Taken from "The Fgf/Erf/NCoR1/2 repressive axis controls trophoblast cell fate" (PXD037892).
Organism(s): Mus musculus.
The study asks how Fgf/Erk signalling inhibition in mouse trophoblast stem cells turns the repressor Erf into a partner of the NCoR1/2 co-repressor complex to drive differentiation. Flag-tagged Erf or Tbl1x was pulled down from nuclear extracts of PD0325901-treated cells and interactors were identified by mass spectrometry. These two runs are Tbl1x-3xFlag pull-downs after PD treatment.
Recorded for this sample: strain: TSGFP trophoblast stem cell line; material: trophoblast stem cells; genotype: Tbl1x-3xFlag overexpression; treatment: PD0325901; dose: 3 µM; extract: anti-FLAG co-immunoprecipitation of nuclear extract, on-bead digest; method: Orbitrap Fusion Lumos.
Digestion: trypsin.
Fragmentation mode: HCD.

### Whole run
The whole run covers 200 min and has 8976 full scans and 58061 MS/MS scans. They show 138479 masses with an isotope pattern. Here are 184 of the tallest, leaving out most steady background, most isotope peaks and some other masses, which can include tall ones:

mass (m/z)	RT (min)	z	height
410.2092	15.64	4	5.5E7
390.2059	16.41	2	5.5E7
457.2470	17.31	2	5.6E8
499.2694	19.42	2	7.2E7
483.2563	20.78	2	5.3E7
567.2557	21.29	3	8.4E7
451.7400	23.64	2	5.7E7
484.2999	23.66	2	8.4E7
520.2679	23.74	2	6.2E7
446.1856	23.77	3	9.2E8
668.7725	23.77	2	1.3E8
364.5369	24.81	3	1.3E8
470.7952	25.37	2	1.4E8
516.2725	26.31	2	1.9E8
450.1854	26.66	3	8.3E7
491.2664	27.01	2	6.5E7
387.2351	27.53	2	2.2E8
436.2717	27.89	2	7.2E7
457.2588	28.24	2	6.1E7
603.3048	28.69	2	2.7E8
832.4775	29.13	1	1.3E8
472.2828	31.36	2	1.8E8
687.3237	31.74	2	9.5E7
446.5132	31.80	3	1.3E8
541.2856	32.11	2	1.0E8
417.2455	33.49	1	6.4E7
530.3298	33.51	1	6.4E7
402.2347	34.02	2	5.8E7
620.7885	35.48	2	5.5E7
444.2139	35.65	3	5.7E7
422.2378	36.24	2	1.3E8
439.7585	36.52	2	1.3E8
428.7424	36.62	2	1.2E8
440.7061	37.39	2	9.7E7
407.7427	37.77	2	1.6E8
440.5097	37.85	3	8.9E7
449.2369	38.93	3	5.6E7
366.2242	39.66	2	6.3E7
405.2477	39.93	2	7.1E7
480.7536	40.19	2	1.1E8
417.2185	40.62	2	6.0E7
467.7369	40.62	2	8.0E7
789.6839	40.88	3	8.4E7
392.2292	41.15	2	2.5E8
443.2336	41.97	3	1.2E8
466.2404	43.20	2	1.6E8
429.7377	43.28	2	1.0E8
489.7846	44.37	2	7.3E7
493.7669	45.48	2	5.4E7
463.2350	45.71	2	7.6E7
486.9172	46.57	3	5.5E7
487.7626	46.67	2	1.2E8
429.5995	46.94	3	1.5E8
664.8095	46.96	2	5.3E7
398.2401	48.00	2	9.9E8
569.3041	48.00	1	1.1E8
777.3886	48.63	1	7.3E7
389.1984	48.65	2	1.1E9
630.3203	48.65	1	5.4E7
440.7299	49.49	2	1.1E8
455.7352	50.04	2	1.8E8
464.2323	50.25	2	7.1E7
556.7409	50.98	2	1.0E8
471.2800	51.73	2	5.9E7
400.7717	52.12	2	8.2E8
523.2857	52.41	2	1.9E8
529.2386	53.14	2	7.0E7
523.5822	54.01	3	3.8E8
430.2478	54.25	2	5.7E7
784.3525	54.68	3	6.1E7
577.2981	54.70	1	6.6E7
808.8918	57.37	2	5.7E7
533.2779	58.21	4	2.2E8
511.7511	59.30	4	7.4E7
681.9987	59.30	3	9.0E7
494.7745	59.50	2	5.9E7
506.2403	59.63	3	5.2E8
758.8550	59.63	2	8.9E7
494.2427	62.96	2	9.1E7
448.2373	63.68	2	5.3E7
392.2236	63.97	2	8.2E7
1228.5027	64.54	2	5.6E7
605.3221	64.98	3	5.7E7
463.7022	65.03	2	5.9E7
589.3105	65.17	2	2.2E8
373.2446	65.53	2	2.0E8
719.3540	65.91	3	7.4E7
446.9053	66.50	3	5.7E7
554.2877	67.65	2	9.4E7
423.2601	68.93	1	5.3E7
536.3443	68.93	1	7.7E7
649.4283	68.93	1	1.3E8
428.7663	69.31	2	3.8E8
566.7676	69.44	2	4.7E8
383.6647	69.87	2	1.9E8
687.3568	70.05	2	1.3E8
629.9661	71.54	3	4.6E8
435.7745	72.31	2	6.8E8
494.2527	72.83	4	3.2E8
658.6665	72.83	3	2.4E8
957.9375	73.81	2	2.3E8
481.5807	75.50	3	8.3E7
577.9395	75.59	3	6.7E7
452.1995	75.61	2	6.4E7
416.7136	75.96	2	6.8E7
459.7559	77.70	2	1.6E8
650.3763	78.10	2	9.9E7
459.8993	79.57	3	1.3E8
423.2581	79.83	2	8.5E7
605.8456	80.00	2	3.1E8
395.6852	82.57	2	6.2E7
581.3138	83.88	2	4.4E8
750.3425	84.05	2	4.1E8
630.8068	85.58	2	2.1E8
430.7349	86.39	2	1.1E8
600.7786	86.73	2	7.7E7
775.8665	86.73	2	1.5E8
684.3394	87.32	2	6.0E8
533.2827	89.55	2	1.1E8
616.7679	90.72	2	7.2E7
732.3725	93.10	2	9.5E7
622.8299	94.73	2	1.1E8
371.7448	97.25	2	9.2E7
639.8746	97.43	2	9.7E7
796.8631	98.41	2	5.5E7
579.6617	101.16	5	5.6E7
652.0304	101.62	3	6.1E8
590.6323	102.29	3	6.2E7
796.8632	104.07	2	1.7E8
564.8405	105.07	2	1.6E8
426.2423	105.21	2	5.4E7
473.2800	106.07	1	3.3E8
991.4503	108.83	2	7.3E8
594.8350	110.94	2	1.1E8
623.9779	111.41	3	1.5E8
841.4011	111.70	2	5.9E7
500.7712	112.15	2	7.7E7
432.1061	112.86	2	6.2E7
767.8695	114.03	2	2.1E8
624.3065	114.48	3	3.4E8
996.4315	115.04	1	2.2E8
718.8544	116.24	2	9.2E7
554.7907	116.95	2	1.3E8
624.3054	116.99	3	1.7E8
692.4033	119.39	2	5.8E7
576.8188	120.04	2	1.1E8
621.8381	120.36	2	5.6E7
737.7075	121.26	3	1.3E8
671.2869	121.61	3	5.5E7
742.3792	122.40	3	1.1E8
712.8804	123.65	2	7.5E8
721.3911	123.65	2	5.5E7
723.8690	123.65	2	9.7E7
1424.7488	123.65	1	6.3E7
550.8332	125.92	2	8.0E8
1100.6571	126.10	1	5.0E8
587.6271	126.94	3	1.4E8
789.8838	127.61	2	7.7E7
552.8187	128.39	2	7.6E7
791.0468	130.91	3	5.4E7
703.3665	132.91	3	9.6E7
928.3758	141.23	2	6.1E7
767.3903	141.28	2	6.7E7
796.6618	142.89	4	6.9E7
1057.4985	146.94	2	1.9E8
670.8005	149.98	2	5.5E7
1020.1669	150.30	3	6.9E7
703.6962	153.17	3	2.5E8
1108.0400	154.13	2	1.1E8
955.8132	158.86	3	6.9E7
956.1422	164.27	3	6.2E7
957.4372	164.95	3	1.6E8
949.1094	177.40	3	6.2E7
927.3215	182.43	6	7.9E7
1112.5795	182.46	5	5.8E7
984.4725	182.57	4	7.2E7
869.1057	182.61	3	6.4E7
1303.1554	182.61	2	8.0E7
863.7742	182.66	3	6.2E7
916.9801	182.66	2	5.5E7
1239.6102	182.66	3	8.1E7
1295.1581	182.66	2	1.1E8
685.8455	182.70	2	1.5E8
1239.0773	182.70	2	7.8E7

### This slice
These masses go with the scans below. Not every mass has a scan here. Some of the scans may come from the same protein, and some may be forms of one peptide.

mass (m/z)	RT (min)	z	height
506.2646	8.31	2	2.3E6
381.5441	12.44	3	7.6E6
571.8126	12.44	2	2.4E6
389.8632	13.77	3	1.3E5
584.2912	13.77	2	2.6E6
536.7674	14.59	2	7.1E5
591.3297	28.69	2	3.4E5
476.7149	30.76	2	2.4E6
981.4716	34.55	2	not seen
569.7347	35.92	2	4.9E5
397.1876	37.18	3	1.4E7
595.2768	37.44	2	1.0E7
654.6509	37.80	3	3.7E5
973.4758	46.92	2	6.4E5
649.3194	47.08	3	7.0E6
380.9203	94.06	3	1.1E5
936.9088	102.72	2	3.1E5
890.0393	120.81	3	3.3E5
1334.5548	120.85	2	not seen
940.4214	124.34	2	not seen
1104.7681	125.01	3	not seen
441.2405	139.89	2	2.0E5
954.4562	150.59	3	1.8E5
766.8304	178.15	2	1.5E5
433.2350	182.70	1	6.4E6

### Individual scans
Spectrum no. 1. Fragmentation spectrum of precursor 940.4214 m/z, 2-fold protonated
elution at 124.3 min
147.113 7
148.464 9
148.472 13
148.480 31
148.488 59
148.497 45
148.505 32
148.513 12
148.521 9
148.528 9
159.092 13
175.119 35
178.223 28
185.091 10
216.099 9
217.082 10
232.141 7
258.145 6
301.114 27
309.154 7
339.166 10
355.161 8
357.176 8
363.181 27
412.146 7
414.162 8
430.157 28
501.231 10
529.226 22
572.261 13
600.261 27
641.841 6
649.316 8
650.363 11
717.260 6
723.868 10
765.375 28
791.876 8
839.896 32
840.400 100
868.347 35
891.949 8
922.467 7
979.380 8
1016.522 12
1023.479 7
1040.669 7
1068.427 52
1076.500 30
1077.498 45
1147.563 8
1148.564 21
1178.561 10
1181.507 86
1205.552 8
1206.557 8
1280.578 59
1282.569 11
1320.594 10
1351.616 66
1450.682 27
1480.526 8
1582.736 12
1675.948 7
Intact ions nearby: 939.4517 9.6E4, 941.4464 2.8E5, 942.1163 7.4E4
What each peak is: 175.119 y1, 232.141 y2, 363.181 y3, 868.347 y8, 1068.427 y10, 1181.507 y11, 1280.578 y12, 1351.616 y13, 1450.682 y14, 301.114 b3, 430.157 b4, 529.226 b5, 600.261 b6, 412.146 b4-H2O, 501.231 a5, 339.166 internal QEV-H2O, 357.176 internal QEV
First choice: N(+0.98)GQEVAVLEASSSEDMGR
Probability correct: 95%
Alternative assignments: none close
From: Actin filament-associated protein 1 (Afap1, Q80YS6)

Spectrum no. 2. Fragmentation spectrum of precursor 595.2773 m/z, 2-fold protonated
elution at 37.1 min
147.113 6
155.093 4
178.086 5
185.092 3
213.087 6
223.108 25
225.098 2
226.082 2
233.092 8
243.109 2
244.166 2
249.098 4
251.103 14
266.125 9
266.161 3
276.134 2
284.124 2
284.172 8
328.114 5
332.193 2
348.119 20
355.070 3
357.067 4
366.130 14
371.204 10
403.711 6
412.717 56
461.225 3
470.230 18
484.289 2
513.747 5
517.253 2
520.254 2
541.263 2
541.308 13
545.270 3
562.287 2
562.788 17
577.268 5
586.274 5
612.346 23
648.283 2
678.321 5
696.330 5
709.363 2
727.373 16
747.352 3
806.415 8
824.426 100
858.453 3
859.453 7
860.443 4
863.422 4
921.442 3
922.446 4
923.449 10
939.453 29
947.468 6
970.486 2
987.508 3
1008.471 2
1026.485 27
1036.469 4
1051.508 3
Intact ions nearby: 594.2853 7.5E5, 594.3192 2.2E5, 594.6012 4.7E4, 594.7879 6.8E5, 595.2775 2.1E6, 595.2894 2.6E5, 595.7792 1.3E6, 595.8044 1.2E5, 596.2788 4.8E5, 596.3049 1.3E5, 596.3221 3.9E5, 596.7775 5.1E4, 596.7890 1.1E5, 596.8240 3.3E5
What each peak is: 147.113 y1, 284.172 y2, 371.204 y3, 484.289 y4, 541.308 y5, 612.346 y6, 727.373 y7, 824.426 y8, 412.717 y8^2+, 939.453 y9, 470.230 y9^2+, 1026.485 y10, 513.747 y10^2+, 251.103 b2, 366.130 b3, 266.161 y2-H2O, 709.363 y7-H2O, 806.415 y8-H2O, 403.711 y8-H2O^2+, 921.442 y9-H2O, 461.225 y9-H2O^2+, 1008.471 y10-H2O, 233.092 b2-H2O, 348.119 b3-H2O, 223.108 a2, 586.274 prec-H2O^2+, 185.092 internal DP-CO, 213.087 internal DP, 225.098 internal SH, 284.124 internal PDA, 328.114 internal DPD, 541.263 internal PDAGLS
First choice: YSDPDAGLSHK
Probability correct: 99%
Alternative assignments: none close
From: Probable helicase senataxin (Setx, A2AKX3)

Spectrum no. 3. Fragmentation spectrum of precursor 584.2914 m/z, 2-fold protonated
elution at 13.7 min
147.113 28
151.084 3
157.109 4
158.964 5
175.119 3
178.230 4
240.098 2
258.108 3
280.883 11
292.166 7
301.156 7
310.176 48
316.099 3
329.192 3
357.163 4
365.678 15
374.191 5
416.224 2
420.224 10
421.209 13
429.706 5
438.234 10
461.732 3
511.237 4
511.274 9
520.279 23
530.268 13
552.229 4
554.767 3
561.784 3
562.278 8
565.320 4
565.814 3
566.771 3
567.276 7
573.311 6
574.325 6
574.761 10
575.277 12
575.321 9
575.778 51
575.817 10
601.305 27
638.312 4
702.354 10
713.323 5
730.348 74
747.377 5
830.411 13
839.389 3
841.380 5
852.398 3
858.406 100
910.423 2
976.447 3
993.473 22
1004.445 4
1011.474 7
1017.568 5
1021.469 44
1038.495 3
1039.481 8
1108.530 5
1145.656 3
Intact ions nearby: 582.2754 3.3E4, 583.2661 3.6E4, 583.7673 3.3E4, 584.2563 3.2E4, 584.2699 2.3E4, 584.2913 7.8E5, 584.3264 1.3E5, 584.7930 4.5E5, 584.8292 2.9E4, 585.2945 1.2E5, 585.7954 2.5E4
What each peak is: 147.113 y1, 310.176 y2, 438.234 y3, 567.276 y4, 638.312 y5, 839.389 y7, 910.423 y8, 1011.474 y9, 329.192 b3, 416.224 b4, 530.268 b5, 601.305 b6, 301.156 b6^2+, 730.348 b7, 365.678 b7^2+, 858.406 b8, 429.706 b8^2+, 1021.469 b9, 511.237 b9^2+, 292.166 y2-H2O, 420.224 y3-H2O, 421.209 y3-NH3, 713.323 b7-NH3, 357.163 b7-NH3^2+, 841.380 b8-NH3, 1004.445 b9-NH3, 573.311 a6, 702.354 a7, 830.411 a8, 993.473 a9, 575.778 prec-NH3^2+, 240.098 internal EQ-H2O, 258.108 internal EQ
First choice: RTASNAEQYK
Probability correct: 99%
Alternative assignments: none close
From: Actin filament-associated protein 1 (Afap1, Q80YS6)

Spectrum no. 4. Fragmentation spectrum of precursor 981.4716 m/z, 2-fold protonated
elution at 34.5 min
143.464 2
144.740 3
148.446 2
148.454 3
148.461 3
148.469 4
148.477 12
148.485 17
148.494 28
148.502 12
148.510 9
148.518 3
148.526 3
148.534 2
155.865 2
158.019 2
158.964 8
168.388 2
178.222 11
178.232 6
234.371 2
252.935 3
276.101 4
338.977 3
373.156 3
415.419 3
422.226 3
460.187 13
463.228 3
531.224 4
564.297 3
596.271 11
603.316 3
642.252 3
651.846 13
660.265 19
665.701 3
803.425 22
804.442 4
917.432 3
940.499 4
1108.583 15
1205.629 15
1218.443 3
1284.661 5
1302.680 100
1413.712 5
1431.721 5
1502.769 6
What each peak is: 422.226 y4, 564.297 y6, 803.425 y9, 940.499 y10, 1108.583 y12, 1205.629 y13, 603.316 y13^2+, 1302.680 y14, 651.846 y14^2+, 1431.721 y15, 1502.769 y16, 460.187 b4, 531.224 b5, 660.265 b6, 1284.661 y14-H2O, 1413.712 y15-H2O, 596.271 b6-CH4SO, 642.252 b6-H2O, 276.101 internal M(+15.99)Q, 373.156 internal PM(+15.99)Q
First choice: SPM(+15.99)QAEPPPAHPAAAASTSK
Probability correct: 90%
Alternative assignments: none close
From: Probable helicase senataxin (Setx, A2AKX3)

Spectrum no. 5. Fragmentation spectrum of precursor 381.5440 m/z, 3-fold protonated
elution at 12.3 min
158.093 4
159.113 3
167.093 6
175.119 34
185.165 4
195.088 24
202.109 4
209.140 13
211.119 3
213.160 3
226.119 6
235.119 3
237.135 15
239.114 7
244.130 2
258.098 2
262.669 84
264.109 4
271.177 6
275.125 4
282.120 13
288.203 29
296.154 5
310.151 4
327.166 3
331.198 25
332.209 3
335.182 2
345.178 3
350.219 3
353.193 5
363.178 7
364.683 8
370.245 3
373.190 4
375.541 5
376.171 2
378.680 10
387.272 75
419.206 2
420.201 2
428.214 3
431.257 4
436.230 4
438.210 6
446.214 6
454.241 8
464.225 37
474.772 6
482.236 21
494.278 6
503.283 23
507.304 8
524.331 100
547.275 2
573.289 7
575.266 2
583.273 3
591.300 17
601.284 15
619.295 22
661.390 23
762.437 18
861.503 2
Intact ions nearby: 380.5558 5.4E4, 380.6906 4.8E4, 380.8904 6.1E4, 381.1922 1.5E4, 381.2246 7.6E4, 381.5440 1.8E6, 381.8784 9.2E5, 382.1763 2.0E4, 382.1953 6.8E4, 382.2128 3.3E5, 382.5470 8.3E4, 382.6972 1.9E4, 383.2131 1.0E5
What each peak is: 175.119 y1, 288.203 y2, 387.272 y3, 524.331 y4, 262.669 y4^2+, 661.390 y5, 331.198 y5^2+, 762.437 y6, 861.503 y7, 431.257 y7^2+, 474.772 y8^2+, 503.283 y9^2+, 195.088 b2, 282.120 b3, 482.236 b5, 619.295 b6, 310.151 b6^2+, 378.680 b7^2+, 428.214 b8^2+, 158.093 y1-NH3, 271.177 y2-NH3, 370.245 y3-NH3, 507.304 y4-NH3, 494.278 y9-H2O^2+, 264.109 b3-H2O, 363.178 b4-H2O, 464.225 b5-H2O, 601.284 b6-H2O, 419.206 b8-H2O^2+, 167.093 a2, 454.241 a5, 591.300 a6, 375.541 prec-H2O^3+, 185.165 internal VL-CO, 209.140 internal HV-CO, 211.119 internal TH-CO, 213.160 internal VL, 226.119 internal GSV-H2O, 237.135 internal HV, 239.114 internal TH, 244.130 internal GSV, 275.125 internal HH, 345.178 internal GSVT, 350.219 internal HVL, 376.171 internal THH
First choice: HGSVTHHVLR
Probability correct: 99%
Alternative assignments: none close
From: Probable helicase senataxin (Setx, A2AKX3)

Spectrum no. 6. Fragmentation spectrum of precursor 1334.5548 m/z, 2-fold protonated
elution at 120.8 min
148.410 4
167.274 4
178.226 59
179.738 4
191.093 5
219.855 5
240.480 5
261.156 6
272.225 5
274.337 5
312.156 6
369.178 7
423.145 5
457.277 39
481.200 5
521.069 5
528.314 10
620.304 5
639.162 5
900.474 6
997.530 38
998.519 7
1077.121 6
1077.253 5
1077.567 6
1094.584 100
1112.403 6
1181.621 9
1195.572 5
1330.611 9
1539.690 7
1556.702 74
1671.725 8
What each peak is: 261.156 y2, 457.277 y4, 528.314 y5, 900.474 y9, 997.530 y10, 1094.584 y11, 1181.621 y12, 1330.611 y13, 1556.702 y15, 1671.725 y16, 1112.403 b11, 1077.567 y11-NH3, 1539.690 y15-NH3, 312.156 internal PVD, 369.178 internal GPVD
First choice: EAYSGC(+45.99)SGPVDPEC(+45.99)SPPPSTSAPVNK
Probability correct: 90%
Alternative assignments: none close
From: Actin filament-associated protein 1 (Afap1, Q80YS6)

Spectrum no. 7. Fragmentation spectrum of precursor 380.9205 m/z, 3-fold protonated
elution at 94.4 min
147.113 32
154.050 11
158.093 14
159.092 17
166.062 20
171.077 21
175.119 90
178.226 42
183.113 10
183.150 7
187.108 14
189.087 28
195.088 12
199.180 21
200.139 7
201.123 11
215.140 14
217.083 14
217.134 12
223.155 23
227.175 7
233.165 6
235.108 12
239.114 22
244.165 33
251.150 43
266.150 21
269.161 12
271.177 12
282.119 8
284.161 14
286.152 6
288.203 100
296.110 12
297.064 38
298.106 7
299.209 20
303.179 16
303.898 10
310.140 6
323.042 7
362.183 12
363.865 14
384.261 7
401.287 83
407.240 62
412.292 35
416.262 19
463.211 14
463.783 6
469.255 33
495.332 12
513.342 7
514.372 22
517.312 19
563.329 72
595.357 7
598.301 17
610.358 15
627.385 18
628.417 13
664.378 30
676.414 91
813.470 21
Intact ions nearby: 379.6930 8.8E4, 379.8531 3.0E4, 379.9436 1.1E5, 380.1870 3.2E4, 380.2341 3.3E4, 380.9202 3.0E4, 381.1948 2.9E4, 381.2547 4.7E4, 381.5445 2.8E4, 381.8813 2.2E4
What each peak is: 175.119 y1, 288.203 y2, 401.287 y3, 514.372 y4, 628.417 y5, 200.139 b2, 299.209 b3, 412.292 b4, 513.342 b5, 627.385 b6, 158.093 y1-NH3, 271.177 y2-NH3, 384.261 y3-NH3, 183.113 b2-NH3, 495.332 b5-H2O, 610.358 b6-NH3
First choice: KAVLTNILLR
Probability correct: 99%
Alternative assignments: none close
From: Actin filament-associated protein 1 (Afap1, Q80YS6)

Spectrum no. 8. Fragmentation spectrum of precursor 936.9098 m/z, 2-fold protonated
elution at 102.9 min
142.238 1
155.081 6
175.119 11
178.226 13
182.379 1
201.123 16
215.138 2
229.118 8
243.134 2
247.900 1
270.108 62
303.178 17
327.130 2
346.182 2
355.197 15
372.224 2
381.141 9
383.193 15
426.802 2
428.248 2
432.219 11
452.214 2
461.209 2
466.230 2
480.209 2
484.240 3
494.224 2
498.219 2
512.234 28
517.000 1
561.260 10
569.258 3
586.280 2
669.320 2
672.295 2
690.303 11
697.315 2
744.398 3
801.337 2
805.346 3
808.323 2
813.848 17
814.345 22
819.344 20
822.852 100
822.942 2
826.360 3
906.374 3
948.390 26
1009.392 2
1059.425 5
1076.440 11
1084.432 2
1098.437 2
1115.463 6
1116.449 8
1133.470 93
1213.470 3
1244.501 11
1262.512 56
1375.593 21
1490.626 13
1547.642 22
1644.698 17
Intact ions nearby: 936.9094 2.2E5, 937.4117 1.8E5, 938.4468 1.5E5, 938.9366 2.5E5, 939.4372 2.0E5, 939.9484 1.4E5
What each peak is: 175.119 y1, 303.178 y2, 432.219 y3, 561.260 y4, 690.303 y5, 819.344 y6, 948.390 y7, 1076.440 y8, 1133.470 y9, 1262.512 y10, 1375.593 y11, 1490.626 y12, 1547.642 y13, 1644.698 y14, 822.852 y14^2+, 229.118 b2, 383.193 b4, 498.219 b5, 672.295 y5-H2O, 801.337 y6-H2O, 1059.425 y8-NH3, 1115.463 y9-H2O, 1116.449 y9-NH3, 1244.501 y10-H2O, 813.848 y14-H2O^2+, 814.345 y14-NH3^2+, 480.209 b5-H2O, 201.123 a2, 355.197 a4, 155.081 internal PG, 215.138 internal LE-CO, 243.134 internal LE, 270.108 internal PGD, 512.234 internal PGDLE, 569.258 internal PGDLEG
First choice: DLPGDLEGQEEEEEQR
Probability correct: 99%
Alternative assignments: none close
From: INO80 complex subunit B (Ino80b, Q99PT3)

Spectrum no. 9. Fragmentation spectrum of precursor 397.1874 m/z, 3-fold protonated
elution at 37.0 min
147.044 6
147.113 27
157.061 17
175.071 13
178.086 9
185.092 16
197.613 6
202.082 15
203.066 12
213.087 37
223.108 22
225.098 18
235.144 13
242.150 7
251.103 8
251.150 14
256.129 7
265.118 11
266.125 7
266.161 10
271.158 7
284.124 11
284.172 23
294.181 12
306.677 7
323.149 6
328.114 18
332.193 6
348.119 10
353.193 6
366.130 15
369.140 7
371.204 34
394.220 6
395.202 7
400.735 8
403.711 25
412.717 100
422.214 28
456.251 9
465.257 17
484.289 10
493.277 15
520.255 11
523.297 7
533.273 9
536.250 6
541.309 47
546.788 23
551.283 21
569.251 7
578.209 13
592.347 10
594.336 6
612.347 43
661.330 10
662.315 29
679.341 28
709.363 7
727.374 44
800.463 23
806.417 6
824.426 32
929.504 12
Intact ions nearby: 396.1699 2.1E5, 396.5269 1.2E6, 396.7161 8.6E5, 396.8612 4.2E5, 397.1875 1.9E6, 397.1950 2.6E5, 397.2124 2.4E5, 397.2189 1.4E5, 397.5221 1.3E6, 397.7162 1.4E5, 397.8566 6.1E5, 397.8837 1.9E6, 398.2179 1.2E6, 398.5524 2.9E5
The same neutral mass as scan 2, at another charge and at about the same time. Recurring here: that scan's y2, y3, y4, y5, y6, y7, y8 and y8^2+.
What each peak is: 147.113 y1, 284.172 y2, 371.204 y3, 484.289 y4, 541.309 y5, 271.158 y5^2+, 612.347 y6, 306.677 y6^2+, 727.374 y7, 824.426 y8, 412.717 y8^2+, 251.103 b2, 366.130 b3, 578.209 b5, 266.161 y2-H2O, 353.193 y3-H2O, 523.297 y5-H2O, 594.336 y6-H2O, 709.363 y7-H2O, 806.417 y8-H2O, 403.711 y8-H2O^2+, 348.119 b3-H2O, 223.108 a2, 175.071 internal SD-CO, 185.092 internal DP-CO, 203.066 internal SD, 213.087 internal DP, 225.098 internal SH, 242.150 internal AGL, 284.124 internal PDA, 328.114 internal DPD, 395.202 internal GLSH
First choice: YSDPDAGLSHK
Probability correct: 99%
Alternative assignments: none close
From: Probable helicase senataxin (Setx, A2AKX3)

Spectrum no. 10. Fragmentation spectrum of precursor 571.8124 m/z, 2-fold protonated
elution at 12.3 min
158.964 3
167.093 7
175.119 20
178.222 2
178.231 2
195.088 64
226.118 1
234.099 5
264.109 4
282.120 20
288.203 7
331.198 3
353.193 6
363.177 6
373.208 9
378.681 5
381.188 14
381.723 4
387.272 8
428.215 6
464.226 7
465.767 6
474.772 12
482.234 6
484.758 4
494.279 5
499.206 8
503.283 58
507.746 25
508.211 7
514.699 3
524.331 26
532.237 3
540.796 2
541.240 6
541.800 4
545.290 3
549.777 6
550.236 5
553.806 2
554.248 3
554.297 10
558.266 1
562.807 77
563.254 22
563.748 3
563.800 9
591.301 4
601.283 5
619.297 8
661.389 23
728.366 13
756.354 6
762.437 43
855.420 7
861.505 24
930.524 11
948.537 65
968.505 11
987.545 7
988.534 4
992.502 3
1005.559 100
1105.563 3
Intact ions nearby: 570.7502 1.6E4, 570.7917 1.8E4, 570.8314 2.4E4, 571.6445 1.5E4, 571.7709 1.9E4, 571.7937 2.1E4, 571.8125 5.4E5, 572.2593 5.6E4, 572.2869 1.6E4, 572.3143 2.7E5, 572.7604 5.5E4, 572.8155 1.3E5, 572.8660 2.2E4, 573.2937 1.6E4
Same neutral mass as scan 5, at another charge and at about the same time. Shared peaks include that scan's y3, y4, y5, y5^2+, y6, y7, y8^2+ and y9^2+.
What each peak is: 175.119 y1, 288.203 y2, 387.272 y3, 524.331 y4, 661.389 y5, 331.198 y5^2+, 762.437 y6, 381.723 y6^2+, 861.505 y7, 948.537 y8, 474.772 y8^2+, 1005.559 y9, 503.283 y9^2+, 195.088 b2, 282.120 b3, 381.188 b4, 482.234 b5, 619.297 b6, 756.354 b7, 378.681 b7^2+, 855.420 b8, 428.215 b8^2+, 968.505 b9, 484.758 b9^2+, 373.208 y6-NH3^2+, 930.524 y8-H2O, 465.767 y8-H2O^2+, 987.545 y9-H2O, 988.534 y9-NH3, 494.279 y9-H2O^2+, 264.109 b3-H2O, 363.177 b4-H2O, 464.226 b5-H2O, 601.283 b6-H2O, 167.093 a2, 353.193 a4, 591.301 a6, 562.807 prec-H2O^2+
First choice: HGSVTHHVLR
Probability correct: 99%
Alternative assignments: none close
From: Probable helicase senataxin (Setx, A2AKX3)

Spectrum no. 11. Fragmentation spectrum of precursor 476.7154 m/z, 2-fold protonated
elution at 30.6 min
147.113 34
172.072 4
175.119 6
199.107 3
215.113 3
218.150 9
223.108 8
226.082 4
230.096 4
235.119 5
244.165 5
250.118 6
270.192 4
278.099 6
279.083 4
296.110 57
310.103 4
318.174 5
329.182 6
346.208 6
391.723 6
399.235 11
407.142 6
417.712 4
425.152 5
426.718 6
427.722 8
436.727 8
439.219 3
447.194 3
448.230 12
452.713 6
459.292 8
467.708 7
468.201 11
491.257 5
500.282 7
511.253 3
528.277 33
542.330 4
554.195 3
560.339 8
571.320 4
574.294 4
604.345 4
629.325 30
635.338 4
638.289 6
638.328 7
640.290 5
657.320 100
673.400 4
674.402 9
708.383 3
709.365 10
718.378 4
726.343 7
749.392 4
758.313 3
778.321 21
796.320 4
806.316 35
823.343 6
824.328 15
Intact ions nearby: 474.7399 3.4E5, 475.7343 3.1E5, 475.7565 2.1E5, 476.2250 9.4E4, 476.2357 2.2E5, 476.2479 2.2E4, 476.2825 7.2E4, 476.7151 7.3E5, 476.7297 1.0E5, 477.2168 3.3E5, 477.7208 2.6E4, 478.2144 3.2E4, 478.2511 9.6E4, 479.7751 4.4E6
What each peak is: 147.113 y1, 296.110 y2, 425.152 y3, 554.195 y4, 796.320 y6, 270.192 b2, 399.235 b3, 528.277 b4, 657.320 b5, 806.316 b6, 278.099 y2-H2O, 279.083 y2-NH3, 407.142 y3-H2O, 511.253 b4-NH3, 640.290 b5-NH3, 500.282 a4, 629.325 a5, 778.321 a6, 467.708 prec-H2O^2+, 468.201 prec-NH3^2+
First choice: RLEEEC(+45.99)K
Probability correct: 99%
Alternative assignments: none close
From: Actin filament-associated protein 1 (Afap1, Q80YS6)

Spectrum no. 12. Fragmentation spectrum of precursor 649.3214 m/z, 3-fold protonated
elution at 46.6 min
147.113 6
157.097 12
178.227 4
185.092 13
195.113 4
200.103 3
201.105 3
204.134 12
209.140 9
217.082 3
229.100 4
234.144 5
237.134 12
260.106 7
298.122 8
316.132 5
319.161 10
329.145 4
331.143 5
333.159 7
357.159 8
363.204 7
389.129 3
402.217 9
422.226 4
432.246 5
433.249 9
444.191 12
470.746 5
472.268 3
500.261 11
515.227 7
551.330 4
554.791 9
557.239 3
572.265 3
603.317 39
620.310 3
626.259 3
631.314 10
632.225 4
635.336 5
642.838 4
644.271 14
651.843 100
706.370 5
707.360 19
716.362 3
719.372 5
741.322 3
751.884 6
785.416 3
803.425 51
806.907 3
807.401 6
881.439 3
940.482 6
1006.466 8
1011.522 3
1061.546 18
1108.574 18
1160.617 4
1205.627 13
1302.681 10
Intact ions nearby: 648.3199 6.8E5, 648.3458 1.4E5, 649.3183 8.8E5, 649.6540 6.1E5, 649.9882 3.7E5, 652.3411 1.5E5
Compared with scan 4, the neutral mass is about 15.99 Da lighter. Shared peaks include scan 4's y4, y9, y10, y12, y13, y13^2+, y14 and y14^2+. Moved by the same mass: that scan's b4 to 444.191, b5 to 515.227, b6 to 644.271.
What each peak is: 147.113 y1, 234.144 y2, 422.226 y4, 635.336 y7, 706.370 y8, 803.425 y9, 402.217 y9^2+, 940.482 y10, 470.746 y10^2+, 1011.522 y11, 1108.574 y12, 554.791 y12^2+, 1205.627 y13, 603.317 y13^2+, 1302.681 y14, 651.843 y14^2+, 716.362 y15^2+, 751.884 y16^2+, 881.439 y18^2+, 620.310 y19^3+, 185.092 b2, 316.132 b3, 444.191 b4, 515.227 b5, 644.271 b6, 741.322 b7, 1006.466 b10, 572.265 b11^2+, 785.416 y9-H2O, 642.838 y14-H2O^2+, 707.360 y15-H2O^2+, 806.907 y17-H2O^2+, 807.401 y17-NH3^2+, 298.122 b3-H2O, 626.259 b6-H2O, 157.097 a2, 195.113 internal PP, 200.103 internal QA, 201.105 internal PM-CO, 229.100 internal PM, 260.106 internal MQ, 329.145 internal QAE, 331.143 internal MQA, 357.159 internal PMQ, 363.204 internal PPPA, 500.261 internal PPPAH, 557.239 internal PMQAE
First choice: SPMQAEPPPAHPAAAASTSK
Probability correct: 98%
Alternative assignments: none close
From: Probable helicase senataxin (Setx, A2AKX3)

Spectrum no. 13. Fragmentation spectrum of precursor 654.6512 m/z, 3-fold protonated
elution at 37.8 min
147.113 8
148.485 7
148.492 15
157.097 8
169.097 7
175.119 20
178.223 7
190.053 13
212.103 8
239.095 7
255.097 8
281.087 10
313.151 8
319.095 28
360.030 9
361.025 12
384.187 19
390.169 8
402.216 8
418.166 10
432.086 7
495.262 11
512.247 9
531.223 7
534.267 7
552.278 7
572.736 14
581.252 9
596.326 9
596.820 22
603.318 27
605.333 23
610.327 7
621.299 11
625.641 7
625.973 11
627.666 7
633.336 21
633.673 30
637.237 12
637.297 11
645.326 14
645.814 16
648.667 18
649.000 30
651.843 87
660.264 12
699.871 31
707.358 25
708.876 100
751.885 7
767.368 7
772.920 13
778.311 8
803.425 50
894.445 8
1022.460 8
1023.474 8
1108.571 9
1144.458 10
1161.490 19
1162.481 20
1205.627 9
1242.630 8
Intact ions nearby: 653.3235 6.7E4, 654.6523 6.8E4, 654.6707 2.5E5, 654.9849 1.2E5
The same neutral mass as scan 4, in a different charge state, but 3 min later. Recurring here: that scan's b5, b6, y9, y12, y13, y13^2+ and y14^2+.
What each peak is: 147.113 y1, 803.425 y9, 402.216 y9^2+, 1108.571 y12, 1205.627 y13, 603.318 y13^2+, 651.843 y14^2+, 751.885 y16^2+, 625.641 y19^3+, 531.223 b5, 660.264 b6, 1022.460 b10, 707.358 y15-H2O^2+, 157.097 a2, 625.973 y19^3+ M+1
First choice: SPM(+15.99)QAEPPPAHPAAAASTSK
Probability correct: 90%
Alternative assignments: none close
From: Probable helicase senataxin (Setx, A2AKX3)

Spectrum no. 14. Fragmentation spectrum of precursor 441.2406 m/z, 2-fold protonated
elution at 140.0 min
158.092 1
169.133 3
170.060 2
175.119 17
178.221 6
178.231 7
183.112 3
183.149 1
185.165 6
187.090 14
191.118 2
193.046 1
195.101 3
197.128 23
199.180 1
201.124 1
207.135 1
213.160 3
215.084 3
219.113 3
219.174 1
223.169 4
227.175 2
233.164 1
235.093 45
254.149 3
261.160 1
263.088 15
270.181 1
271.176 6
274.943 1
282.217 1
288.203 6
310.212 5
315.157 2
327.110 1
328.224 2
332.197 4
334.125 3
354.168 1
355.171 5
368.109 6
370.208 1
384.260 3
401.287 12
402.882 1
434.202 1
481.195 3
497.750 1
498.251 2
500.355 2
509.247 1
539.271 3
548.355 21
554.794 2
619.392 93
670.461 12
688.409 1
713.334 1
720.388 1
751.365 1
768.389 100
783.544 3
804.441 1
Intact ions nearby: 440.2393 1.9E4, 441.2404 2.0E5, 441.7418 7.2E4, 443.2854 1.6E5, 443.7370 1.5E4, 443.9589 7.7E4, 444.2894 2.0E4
What each peak is: 175.119 y1, 288.203 y2, 401.287 y3, 548.355 y4, 619.392 y5, 768.389 y6, 263.088 b2, 334.125 b3, 481.195 b4, 158.092 y1-NH3, 271.176 y2-NH3, 384.260 y3-NH3, 751.365 y6-NH3, 235.093 a2, 191.118 internal AF-CO, 199.180 internal LL-CO, 219.113 internal AF, 227.175 internal LL, 233.164 internal FL-CO, 261.160 internal FL, 332.197 internal AFL, 368.109 internal C(+45.99)AF
First choice: IC(+45.99)AFLLR
Probability correct: 99%
Alternative assignments: none close
From: Actin filament-associated protein 1 (Afap1, Q80YS6) (or a close relative)

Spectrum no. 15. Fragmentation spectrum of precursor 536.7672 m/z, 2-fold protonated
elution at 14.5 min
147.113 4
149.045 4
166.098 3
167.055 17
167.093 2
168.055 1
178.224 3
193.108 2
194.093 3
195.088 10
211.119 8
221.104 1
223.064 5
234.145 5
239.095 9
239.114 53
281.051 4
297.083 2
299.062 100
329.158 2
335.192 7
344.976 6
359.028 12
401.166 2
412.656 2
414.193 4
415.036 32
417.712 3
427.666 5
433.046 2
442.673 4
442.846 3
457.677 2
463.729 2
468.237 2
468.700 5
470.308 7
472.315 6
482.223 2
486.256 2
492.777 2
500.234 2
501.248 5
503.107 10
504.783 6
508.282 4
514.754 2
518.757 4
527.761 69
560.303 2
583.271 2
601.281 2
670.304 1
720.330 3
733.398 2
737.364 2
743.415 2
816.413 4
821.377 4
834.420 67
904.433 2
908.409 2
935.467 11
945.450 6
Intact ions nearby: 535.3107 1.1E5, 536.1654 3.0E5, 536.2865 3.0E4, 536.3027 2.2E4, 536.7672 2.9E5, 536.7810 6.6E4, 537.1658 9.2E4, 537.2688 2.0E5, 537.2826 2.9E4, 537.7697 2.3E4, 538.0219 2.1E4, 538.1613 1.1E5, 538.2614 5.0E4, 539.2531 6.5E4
What each peak is: 147.113 y1, 234.145 y2, 335.192 y3, 737.364 y7, 834.420 y8, 417.712 y8^2+, 935.467 y9, 468.237 y9^2+, 239.114 b2, 816.413 y8-H2O, 221.104 b2-H2O, 720.330 b7-H2O, 821.377 b8-H2O, 908.409 b9-H2O, 211.119 a2, 527.761 prec-H2O^2+, 401.166 internal TPSD, 500.234 internal PSDTV, 601.281 internal PSDTVT
First choice: HTPSDTVTSK
Probability correct: 99%
Alternative assignments: none close
From: Probable helicase senataxin (Setx, A2AKX3)

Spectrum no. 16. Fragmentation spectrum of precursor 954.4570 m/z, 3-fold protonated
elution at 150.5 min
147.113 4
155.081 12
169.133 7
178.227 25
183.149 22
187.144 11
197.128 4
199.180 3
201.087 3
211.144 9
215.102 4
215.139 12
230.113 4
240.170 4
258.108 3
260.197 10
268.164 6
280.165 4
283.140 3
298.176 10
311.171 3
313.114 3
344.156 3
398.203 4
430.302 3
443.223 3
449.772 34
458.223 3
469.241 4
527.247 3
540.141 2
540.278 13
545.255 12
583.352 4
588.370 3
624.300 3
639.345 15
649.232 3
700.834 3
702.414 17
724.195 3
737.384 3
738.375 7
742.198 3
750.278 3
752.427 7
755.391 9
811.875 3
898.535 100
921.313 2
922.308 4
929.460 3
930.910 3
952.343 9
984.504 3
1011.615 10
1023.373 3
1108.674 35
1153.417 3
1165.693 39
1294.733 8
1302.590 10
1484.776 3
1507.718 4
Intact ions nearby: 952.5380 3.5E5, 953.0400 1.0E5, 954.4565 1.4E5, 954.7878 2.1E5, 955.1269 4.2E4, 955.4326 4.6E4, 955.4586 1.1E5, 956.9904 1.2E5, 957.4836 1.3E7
What each peak is: 147.113 y1, 260.197 y2, 430.302 y4, 588.370 y6, 702.414 y7, 898.535 y9, 449.772 y9^2+, 1011.615 y10, 1108.674 y11, 1165.693 y12, 583.352 y12^2+, 1294.733 y13, 215.139 b2, 458.223 b4, 545.255 b5, 755.391 b7, 929.460 b9, 197.128 b2-H2O, 527.247 b5-H2O, 624.300 b6-H2O, 737.384 b7-H2O, 187.144 a2, 155.081 internal GP, 183.149 internal PI-CO, 201.087 internal AE, 211.144 internal PI, 230.113 internal SAA, 258.108 internal AEG, 268.164 internal GPL, 280.165 internal SPI-H2O, 298.176 internal SPI, 311.171 internal PVN, 344.156 internal NSAA, 398.203 internal PVNS, 469.241 internal PVNSA, 540.278 internal PVNSAA, 649.232 internal PISSC(+45.99)D
First choice: TLENSPISSC(+45.99)DTSDAEGPLPVNSAAVLK
Probability correct: 99%
Alternative assignments: none close
From: Actin filament-associated protein 1 (Afap1, Q80YS6)

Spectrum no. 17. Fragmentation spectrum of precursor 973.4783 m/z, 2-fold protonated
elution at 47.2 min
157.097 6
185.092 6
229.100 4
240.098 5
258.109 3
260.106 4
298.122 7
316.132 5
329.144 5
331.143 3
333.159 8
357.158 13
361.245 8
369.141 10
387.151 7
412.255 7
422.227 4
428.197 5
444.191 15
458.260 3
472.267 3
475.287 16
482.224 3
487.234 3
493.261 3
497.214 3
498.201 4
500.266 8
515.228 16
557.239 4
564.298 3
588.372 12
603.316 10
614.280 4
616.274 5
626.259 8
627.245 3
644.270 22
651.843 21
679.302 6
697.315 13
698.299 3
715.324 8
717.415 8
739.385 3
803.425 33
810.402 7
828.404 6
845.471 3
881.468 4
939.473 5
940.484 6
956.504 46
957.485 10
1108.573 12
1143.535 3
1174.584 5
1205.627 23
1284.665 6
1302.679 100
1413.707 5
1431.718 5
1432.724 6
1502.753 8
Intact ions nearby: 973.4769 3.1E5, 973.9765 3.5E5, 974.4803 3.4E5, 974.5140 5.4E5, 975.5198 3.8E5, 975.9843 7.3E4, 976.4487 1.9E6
The same neutral mass as scan 12, at another charge. Recurring here: that scan's y4, y9, y10, y12, y13, y13^2+, y14 and y14^2+.
What each peak is: 422.227 y4, 493.261 y5, 564.298 y6, 803.425 y9, 940.484 y10, 1108.573 y12, 1205.627 y13, 603.316 y13^2+, 1302.679 y14, 651.843 y14^2+, 1431.718 y15, 1502.753 y16, 185.092 b2, 316.132 b3, 444.191 b4, 515.228 b5, 644.270 b6, 1284.665 y14-H2O, 1413.707 y15-H2O, 298.122 b3-H2O, 497.214 b5-H2O, 498.201 b5-NH3, 626.259 b6-H2O, 627.245 b6-NH3, 157.097 a2, 487.234 a5, 616.274 a6, 229.100 internal PM, 260.106 internal MQ, 329.144 internal QAE, 331.143 internal MQA, 357.158 internal PMQ, 428.197 internal PMQA, 557.239 internal PMQAE, 1432.724 y15 M+1
First choice: SPMQAEPPPAHPAAAASTSK
Probability correct: 99%
Alternative assignments: none close
From: Probable helicase senataxin (Setx, A2AKX3)

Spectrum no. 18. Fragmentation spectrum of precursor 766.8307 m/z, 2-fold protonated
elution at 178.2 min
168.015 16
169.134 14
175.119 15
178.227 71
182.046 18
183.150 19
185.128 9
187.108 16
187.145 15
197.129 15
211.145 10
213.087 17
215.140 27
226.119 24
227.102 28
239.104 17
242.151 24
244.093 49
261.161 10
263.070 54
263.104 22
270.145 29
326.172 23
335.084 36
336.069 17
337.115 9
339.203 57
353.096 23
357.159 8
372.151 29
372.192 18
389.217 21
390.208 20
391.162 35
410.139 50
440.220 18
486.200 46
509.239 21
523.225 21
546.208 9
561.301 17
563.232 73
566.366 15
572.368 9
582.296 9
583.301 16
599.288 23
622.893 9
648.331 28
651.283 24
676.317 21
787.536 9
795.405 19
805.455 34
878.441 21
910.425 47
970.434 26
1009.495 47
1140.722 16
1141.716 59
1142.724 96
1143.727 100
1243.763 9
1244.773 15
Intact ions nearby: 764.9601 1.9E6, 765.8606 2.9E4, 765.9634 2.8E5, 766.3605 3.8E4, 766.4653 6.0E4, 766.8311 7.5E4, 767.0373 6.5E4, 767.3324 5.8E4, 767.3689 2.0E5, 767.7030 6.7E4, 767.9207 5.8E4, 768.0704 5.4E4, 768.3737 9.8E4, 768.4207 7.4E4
What each peak is: 168.015 y1, 353.096 y3, 563.232 y5, 676.317 y6, 244.093 b2, 372.151 b3, 970.434 b8, 335.084 y3-H2O, 336.069 y3-NH3, 546.208 y5-NH3
First choice: DQQPQMELPLQGC(+45.99)
Probability correct: 99%
Alternative assignments: none close
From: Actin filament-associated protein 1 (Afap1, Q80YS6)

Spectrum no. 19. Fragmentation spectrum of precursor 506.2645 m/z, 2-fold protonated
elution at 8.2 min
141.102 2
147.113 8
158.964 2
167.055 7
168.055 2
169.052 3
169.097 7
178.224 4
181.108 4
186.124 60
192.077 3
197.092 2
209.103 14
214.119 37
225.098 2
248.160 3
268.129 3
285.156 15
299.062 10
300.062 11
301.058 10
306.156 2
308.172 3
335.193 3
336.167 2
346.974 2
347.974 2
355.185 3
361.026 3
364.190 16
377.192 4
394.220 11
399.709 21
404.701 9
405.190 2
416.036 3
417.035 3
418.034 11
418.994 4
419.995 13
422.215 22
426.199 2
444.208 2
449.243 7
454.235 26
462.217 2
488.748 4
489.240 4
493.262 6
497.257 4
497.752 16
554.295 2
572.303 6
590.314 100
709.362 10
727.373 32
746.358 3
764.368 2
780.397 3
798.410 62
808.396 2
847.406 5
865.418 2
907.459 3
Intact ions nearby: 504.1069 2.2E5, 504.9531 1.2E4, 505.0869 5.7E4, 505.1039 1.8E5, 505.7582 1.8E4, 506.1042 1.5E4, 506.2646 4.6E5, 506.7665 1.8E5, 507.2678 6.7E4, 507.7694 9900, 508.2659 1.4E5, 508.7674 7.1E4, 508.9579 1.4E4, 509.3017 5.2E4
What each peak is: 147.113 y1, 335.193 y3, 493.262 y5, 209.103 b2, 306.156 b3, 377.192 b4, 865.418 b10, 847.406 b10-H2O, 181.108 a2, 497.257 prec-H2O^2+, 497.752 prec-NH3^2+, 214.119 internal AAA, 285.156 internal AAAA
First choice: AHPAAAASTSK
Probability correct: 60%
Alternative assignments: AHPAAAASSTK (confidence 15%)
These differ by one swap of neighbours.
From: Probable helicase senataxin (Setx, A2AKX3), if the peptide is right

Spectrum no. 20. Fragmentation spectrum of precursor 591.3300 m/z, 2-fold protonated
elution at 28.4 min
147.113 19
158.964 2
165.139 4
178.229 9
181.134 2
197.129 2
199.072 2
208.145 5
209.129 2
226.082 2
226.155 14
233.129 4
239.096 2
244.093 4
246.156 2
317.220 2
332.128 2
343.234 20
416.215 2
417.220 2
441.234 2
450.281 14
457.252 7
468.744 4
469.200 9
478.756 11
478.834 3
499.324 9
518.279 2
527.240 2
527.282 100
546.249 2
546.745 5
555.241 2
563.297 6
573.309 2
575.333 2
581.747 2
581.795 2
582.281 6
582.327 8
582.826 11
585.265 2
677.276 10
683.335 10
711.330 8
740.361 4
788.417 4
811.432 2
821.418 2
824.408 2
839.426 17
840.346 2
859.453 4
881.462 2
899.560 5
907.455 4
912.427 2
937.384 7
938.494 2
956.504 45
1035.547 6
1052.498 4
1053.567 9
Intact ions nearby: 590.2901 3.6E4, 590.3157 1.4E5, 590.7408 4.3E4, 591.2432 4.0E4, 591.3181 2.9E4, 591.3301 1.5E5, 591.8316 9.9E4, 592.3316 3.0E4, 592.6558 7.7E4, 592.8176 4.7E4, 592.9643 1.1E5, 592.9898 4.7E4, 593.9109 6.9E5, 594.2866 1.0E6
What each peak is: 147.113 y1, 343.234 y3, 499.324 y5, 788.417 y8, 859.453 y9, 956.504 y10, 478.756 y10^2+, 1053.567 y11, 527.282 y11^2+, 226.155 b2, 683.335 b7, 740.361 b8, 839.426 b9, 468.744 b10^2+, 1035.547 b11, 518.279 b11^2+, 938.494 y10-H2O, 208.145 b2-H2O, 209.129 b2-NH3, 821.418 b9-H2O, 811.432 a9, 582.327 prec-H2O^2+, 197.129 internal VP, 555.241 internal PPASSN(+0.98), 582.826 prec-H2O^2+ M+1
First choice: KPPASSN(+0.98)GVPVK
Probability correct: 98%
Alternative assignments: none close
From: Actin filament-associated protein 1 (Afap1, Q80YS6)

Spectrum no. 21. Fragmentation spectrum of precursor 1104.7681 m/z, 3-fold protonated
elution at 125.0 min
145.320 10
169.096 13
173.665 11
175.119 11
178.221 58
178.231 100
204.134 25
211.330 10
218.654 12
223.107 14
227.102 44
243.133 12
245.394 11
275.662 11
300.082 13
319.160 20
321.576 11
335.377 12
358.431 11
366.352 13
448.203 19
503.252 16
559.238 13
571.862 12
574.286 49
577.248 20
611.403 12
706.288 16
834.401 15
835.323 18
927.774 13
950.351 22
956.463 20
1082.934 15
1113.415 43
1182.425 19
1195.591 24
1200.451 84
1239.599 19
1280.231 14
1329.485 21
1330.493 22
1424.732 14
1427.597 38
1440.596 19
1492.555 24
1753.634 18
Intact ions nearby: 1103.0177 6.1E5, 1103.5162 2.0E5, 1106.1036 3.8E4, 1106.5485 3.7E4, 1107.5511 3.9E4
What each peak is: 204.134 y2, 319.160 y3, 448.203 y4, 577.248 y5, 706.288 y6, 835.323 y7, 950.351 y8, 1113.415 y9, 1200.451 y10, 1329.485 y11, 1492.555 y12, 1753.634 y15, 169.096 b2, 574.286 b5, 1427.597 b13, 559.238 y5-H2O, 1182.425 y10-H2O, 227.102 internal PE, 503.252 internal PEYI, 1330.493 y11 M+1
First choice: APEYITSNYDSDAMSSSYESYDEEEEDGK via the M+1 peak
Probability correct: 99%
Alternative assignments: none close
From: Actin filament-associated protein 1 (Afap1, Q80YS6)

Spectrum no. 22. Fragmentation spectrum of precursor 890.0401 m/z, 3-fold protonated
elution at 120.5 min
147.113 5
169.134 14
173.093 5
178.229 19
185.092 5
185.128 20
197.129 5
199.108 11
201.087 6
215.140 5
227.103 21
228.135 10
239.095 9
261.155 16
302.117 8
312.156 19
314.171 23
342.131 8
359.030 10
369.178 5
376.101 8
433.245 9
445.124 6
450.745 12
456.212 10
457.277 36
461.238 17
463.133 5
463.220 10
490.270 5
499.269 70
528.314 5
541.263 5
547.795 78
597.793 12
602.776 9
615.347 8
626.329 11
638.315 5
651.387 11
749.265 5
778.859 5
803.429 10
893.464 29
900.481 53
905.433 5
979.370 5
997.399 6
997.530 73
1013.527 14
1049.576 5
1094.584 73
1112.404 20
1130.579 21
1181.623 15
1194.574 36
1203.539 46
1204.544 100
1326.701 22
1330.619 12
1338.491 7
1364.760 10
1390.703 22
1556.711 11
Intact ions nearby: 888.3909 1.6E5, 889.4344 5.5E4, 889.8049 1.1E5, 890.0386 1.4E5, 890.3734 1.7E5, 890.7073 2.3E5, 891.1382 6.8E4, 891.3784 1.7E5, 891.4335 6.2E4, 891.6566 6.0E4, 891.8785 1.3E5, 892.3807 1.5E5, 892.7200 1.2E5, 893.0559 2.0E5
Same neutral mass as scan 6, at another charge and at about the same time. Recurring here: that scan's y4, y5, y9, y10, y11, y12, y13 and y15.
What each peak is: 147.113 y1, 261.155 y2, 457.277 y4, 528.314 y5, 615.347 y6, 803.429 y8, 900.481 y9, 450.745 y9^2+, 997.530 y10, 499.269 y10^2+, 1094.584 y11, 547.795 y11^2+, 1181.623 y12, 1330.619 y13, 1556.711 y15, 778.859 y15^2+, 201.087 b2, 1112.404 b11, 1338.491 b13, 490.270 y10-H2O^2+, 979.370 b10-H2O, 173.093 a2, 169.134 internal PV-CO, 185.092 internal SP, 197.129 internal PV, 199.108 internal PE-CO, 227.103 internal PE, 312.156 internal PVD, 342.131 internal DPE, 369.178 internal GPVD, 376.101 internal PEC(+45.99), 463.133 internal PEC(+45.99)S, 541.263 internal PPSTSA
First choice: EAYSGC(+45.99)SGPVDPEC(+45.99)SPPPSTSAPVNK
Probability correct: 99%
Alternative assignments: none close
From: Actin filament-associated protein 1 (Afap1, Q80YS6)

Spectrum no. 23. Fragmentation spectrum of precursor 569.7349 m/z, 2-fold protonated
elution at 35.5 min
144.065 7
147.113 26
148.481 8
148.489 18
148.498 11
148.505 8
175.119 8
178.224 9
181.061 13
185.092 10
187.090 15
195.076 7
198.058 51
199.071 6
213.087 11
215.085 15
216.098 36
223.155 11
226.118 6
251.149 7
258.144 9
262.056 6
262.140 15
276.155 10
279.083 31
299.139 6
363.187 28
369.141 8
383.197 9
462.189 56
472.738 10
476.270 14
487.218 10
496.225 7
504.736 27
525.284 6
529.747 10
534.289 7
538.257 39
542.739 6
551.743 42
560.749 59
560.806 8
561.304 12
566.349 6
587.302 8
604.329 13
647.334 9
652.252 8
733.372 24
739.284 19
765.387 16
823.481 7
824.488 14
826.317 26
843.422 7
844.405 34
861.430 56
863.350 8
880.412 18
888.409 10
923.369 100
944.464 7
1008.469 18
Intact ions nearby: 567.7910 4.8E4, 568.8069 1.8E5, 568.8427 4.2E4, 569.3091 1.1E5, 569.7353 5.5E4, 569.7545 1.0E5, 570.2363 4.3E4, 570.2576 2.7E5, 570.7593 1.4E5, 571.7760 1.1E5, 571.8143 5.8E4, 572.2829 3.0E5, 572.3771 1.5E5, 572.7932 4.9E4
What each peak is: 175.119 y1, 652.252 y6, 739.284 y7, 826.317 y8, 923.369 y9, 462.189 y9^2+, 216.098 b2, 487.218 b5, 199.071 b2-NH3
First choice: SQPSSGSSPC(+45.99)R
Probability correct: 99%
Alternative assignments: none close
From: Actin filament-associated protein 1 (Afap1, Q80YS6)
Apparently also in the isolation window: MM(+15.99)QEQITDK, charge 2, m/z 570.26; its peaks: 147.113 y1, 262.140 y2, 279.083 b2, 363.187 y3, 476.270 y4, 604.329 y5, 733.372 y6, 861.430 y7, 1008.469 y8

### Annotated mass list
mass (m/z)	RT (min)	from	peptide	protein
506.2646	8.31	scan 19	AHPAAAASTSK (uncertain)	Setx, if the peptide is right
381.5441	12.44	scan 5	HGSVTHHVLR	Setx
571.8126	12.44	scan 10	HGSVTHHVLR	Setx
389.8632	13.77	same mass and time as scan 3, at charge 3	RTASNAEQYK	Afap1
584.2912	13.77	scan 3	RTASNAEQYK	Afap1
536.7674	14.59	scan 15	HTPSDTVTSK	Setx
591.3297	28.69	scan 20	KPPASSN(+0.98)GVPVK	Afap1
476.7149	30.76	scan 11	RLEEEC(+45.99)K	Afap1
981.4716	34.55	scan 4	SPM(+15.99)QAEPPPAHPAAAASTSK	Setx
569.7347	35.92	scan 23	SQPSSGSSPC(+45.99)R	Afap1
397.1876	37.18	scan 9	YSDPDAGLSHK	Setx
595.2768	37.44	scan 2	YSDPDAGLSHK	Setx
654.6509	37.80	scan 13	SPM(+15.99)QAEPPPAHPAAAASTSK	Setx
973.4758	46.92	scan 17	SPMQAEPPPAHPAAAASTSK	Setx
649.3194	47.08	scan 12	SPMQAEPPPAHPAAAASTSK	Setx
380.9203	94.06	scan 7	KAVLTNILLR	Afap1
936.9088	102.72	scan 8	DLPGDLEGQEEEEEQR	Ino80b
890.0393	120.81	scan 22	EAYSGC(+45.99)SGPVDPEC(+45.99)SPPPSTSAPVNK	Afap1
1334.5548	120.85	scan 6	EAYSGC(+45.99)SGPVDPEC(+45.99)SPPPSTSAPVNK	Afap1
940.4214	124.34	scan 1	N(+0.98)GQEVAVLEASSSEDMGR	Afap1
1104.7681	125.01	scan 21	APEYITSNYDSDAMSSSYESYDEEEEDGK via the M+1 peak	Afap1
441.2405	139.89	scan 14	IC(+45.99)AFLLR	Afap1 (or a close relative)
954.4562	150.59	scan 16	TLENSPISSC(+45.99)DTSDAEGPLPVNSAAVLK	Afap1
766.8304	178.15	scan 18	DQQPQMELPLQGC(+45.99)	Afap1
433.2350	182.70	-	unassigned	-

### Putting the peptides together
- Scans 1, 3, 6, 7, 11, 14, 16, 18, 20, 21, 22 and 23: 11 peptides of Actin filament-associated protein 1 (Afap1, Q80YS6). These scans cover residues 28-37, 104-132, 155-161, 188-200, 245-270, 415-432, 516-527, 546-555, 618-624, 676-703 and 705-715 of its 731 residues. 1 of the peptides could also come from a close relative.
- Scans 2, 4, 5, 9, 10, 12, 13, 15 and 17: 4 peptides of Probable helicase senataxin (Setx, A2AKX3). These scans cover residues 2486-2495, 2572-2591, 2594-2604 and 2617-2626 of its 2646 residues. Scan 19 may belong here too.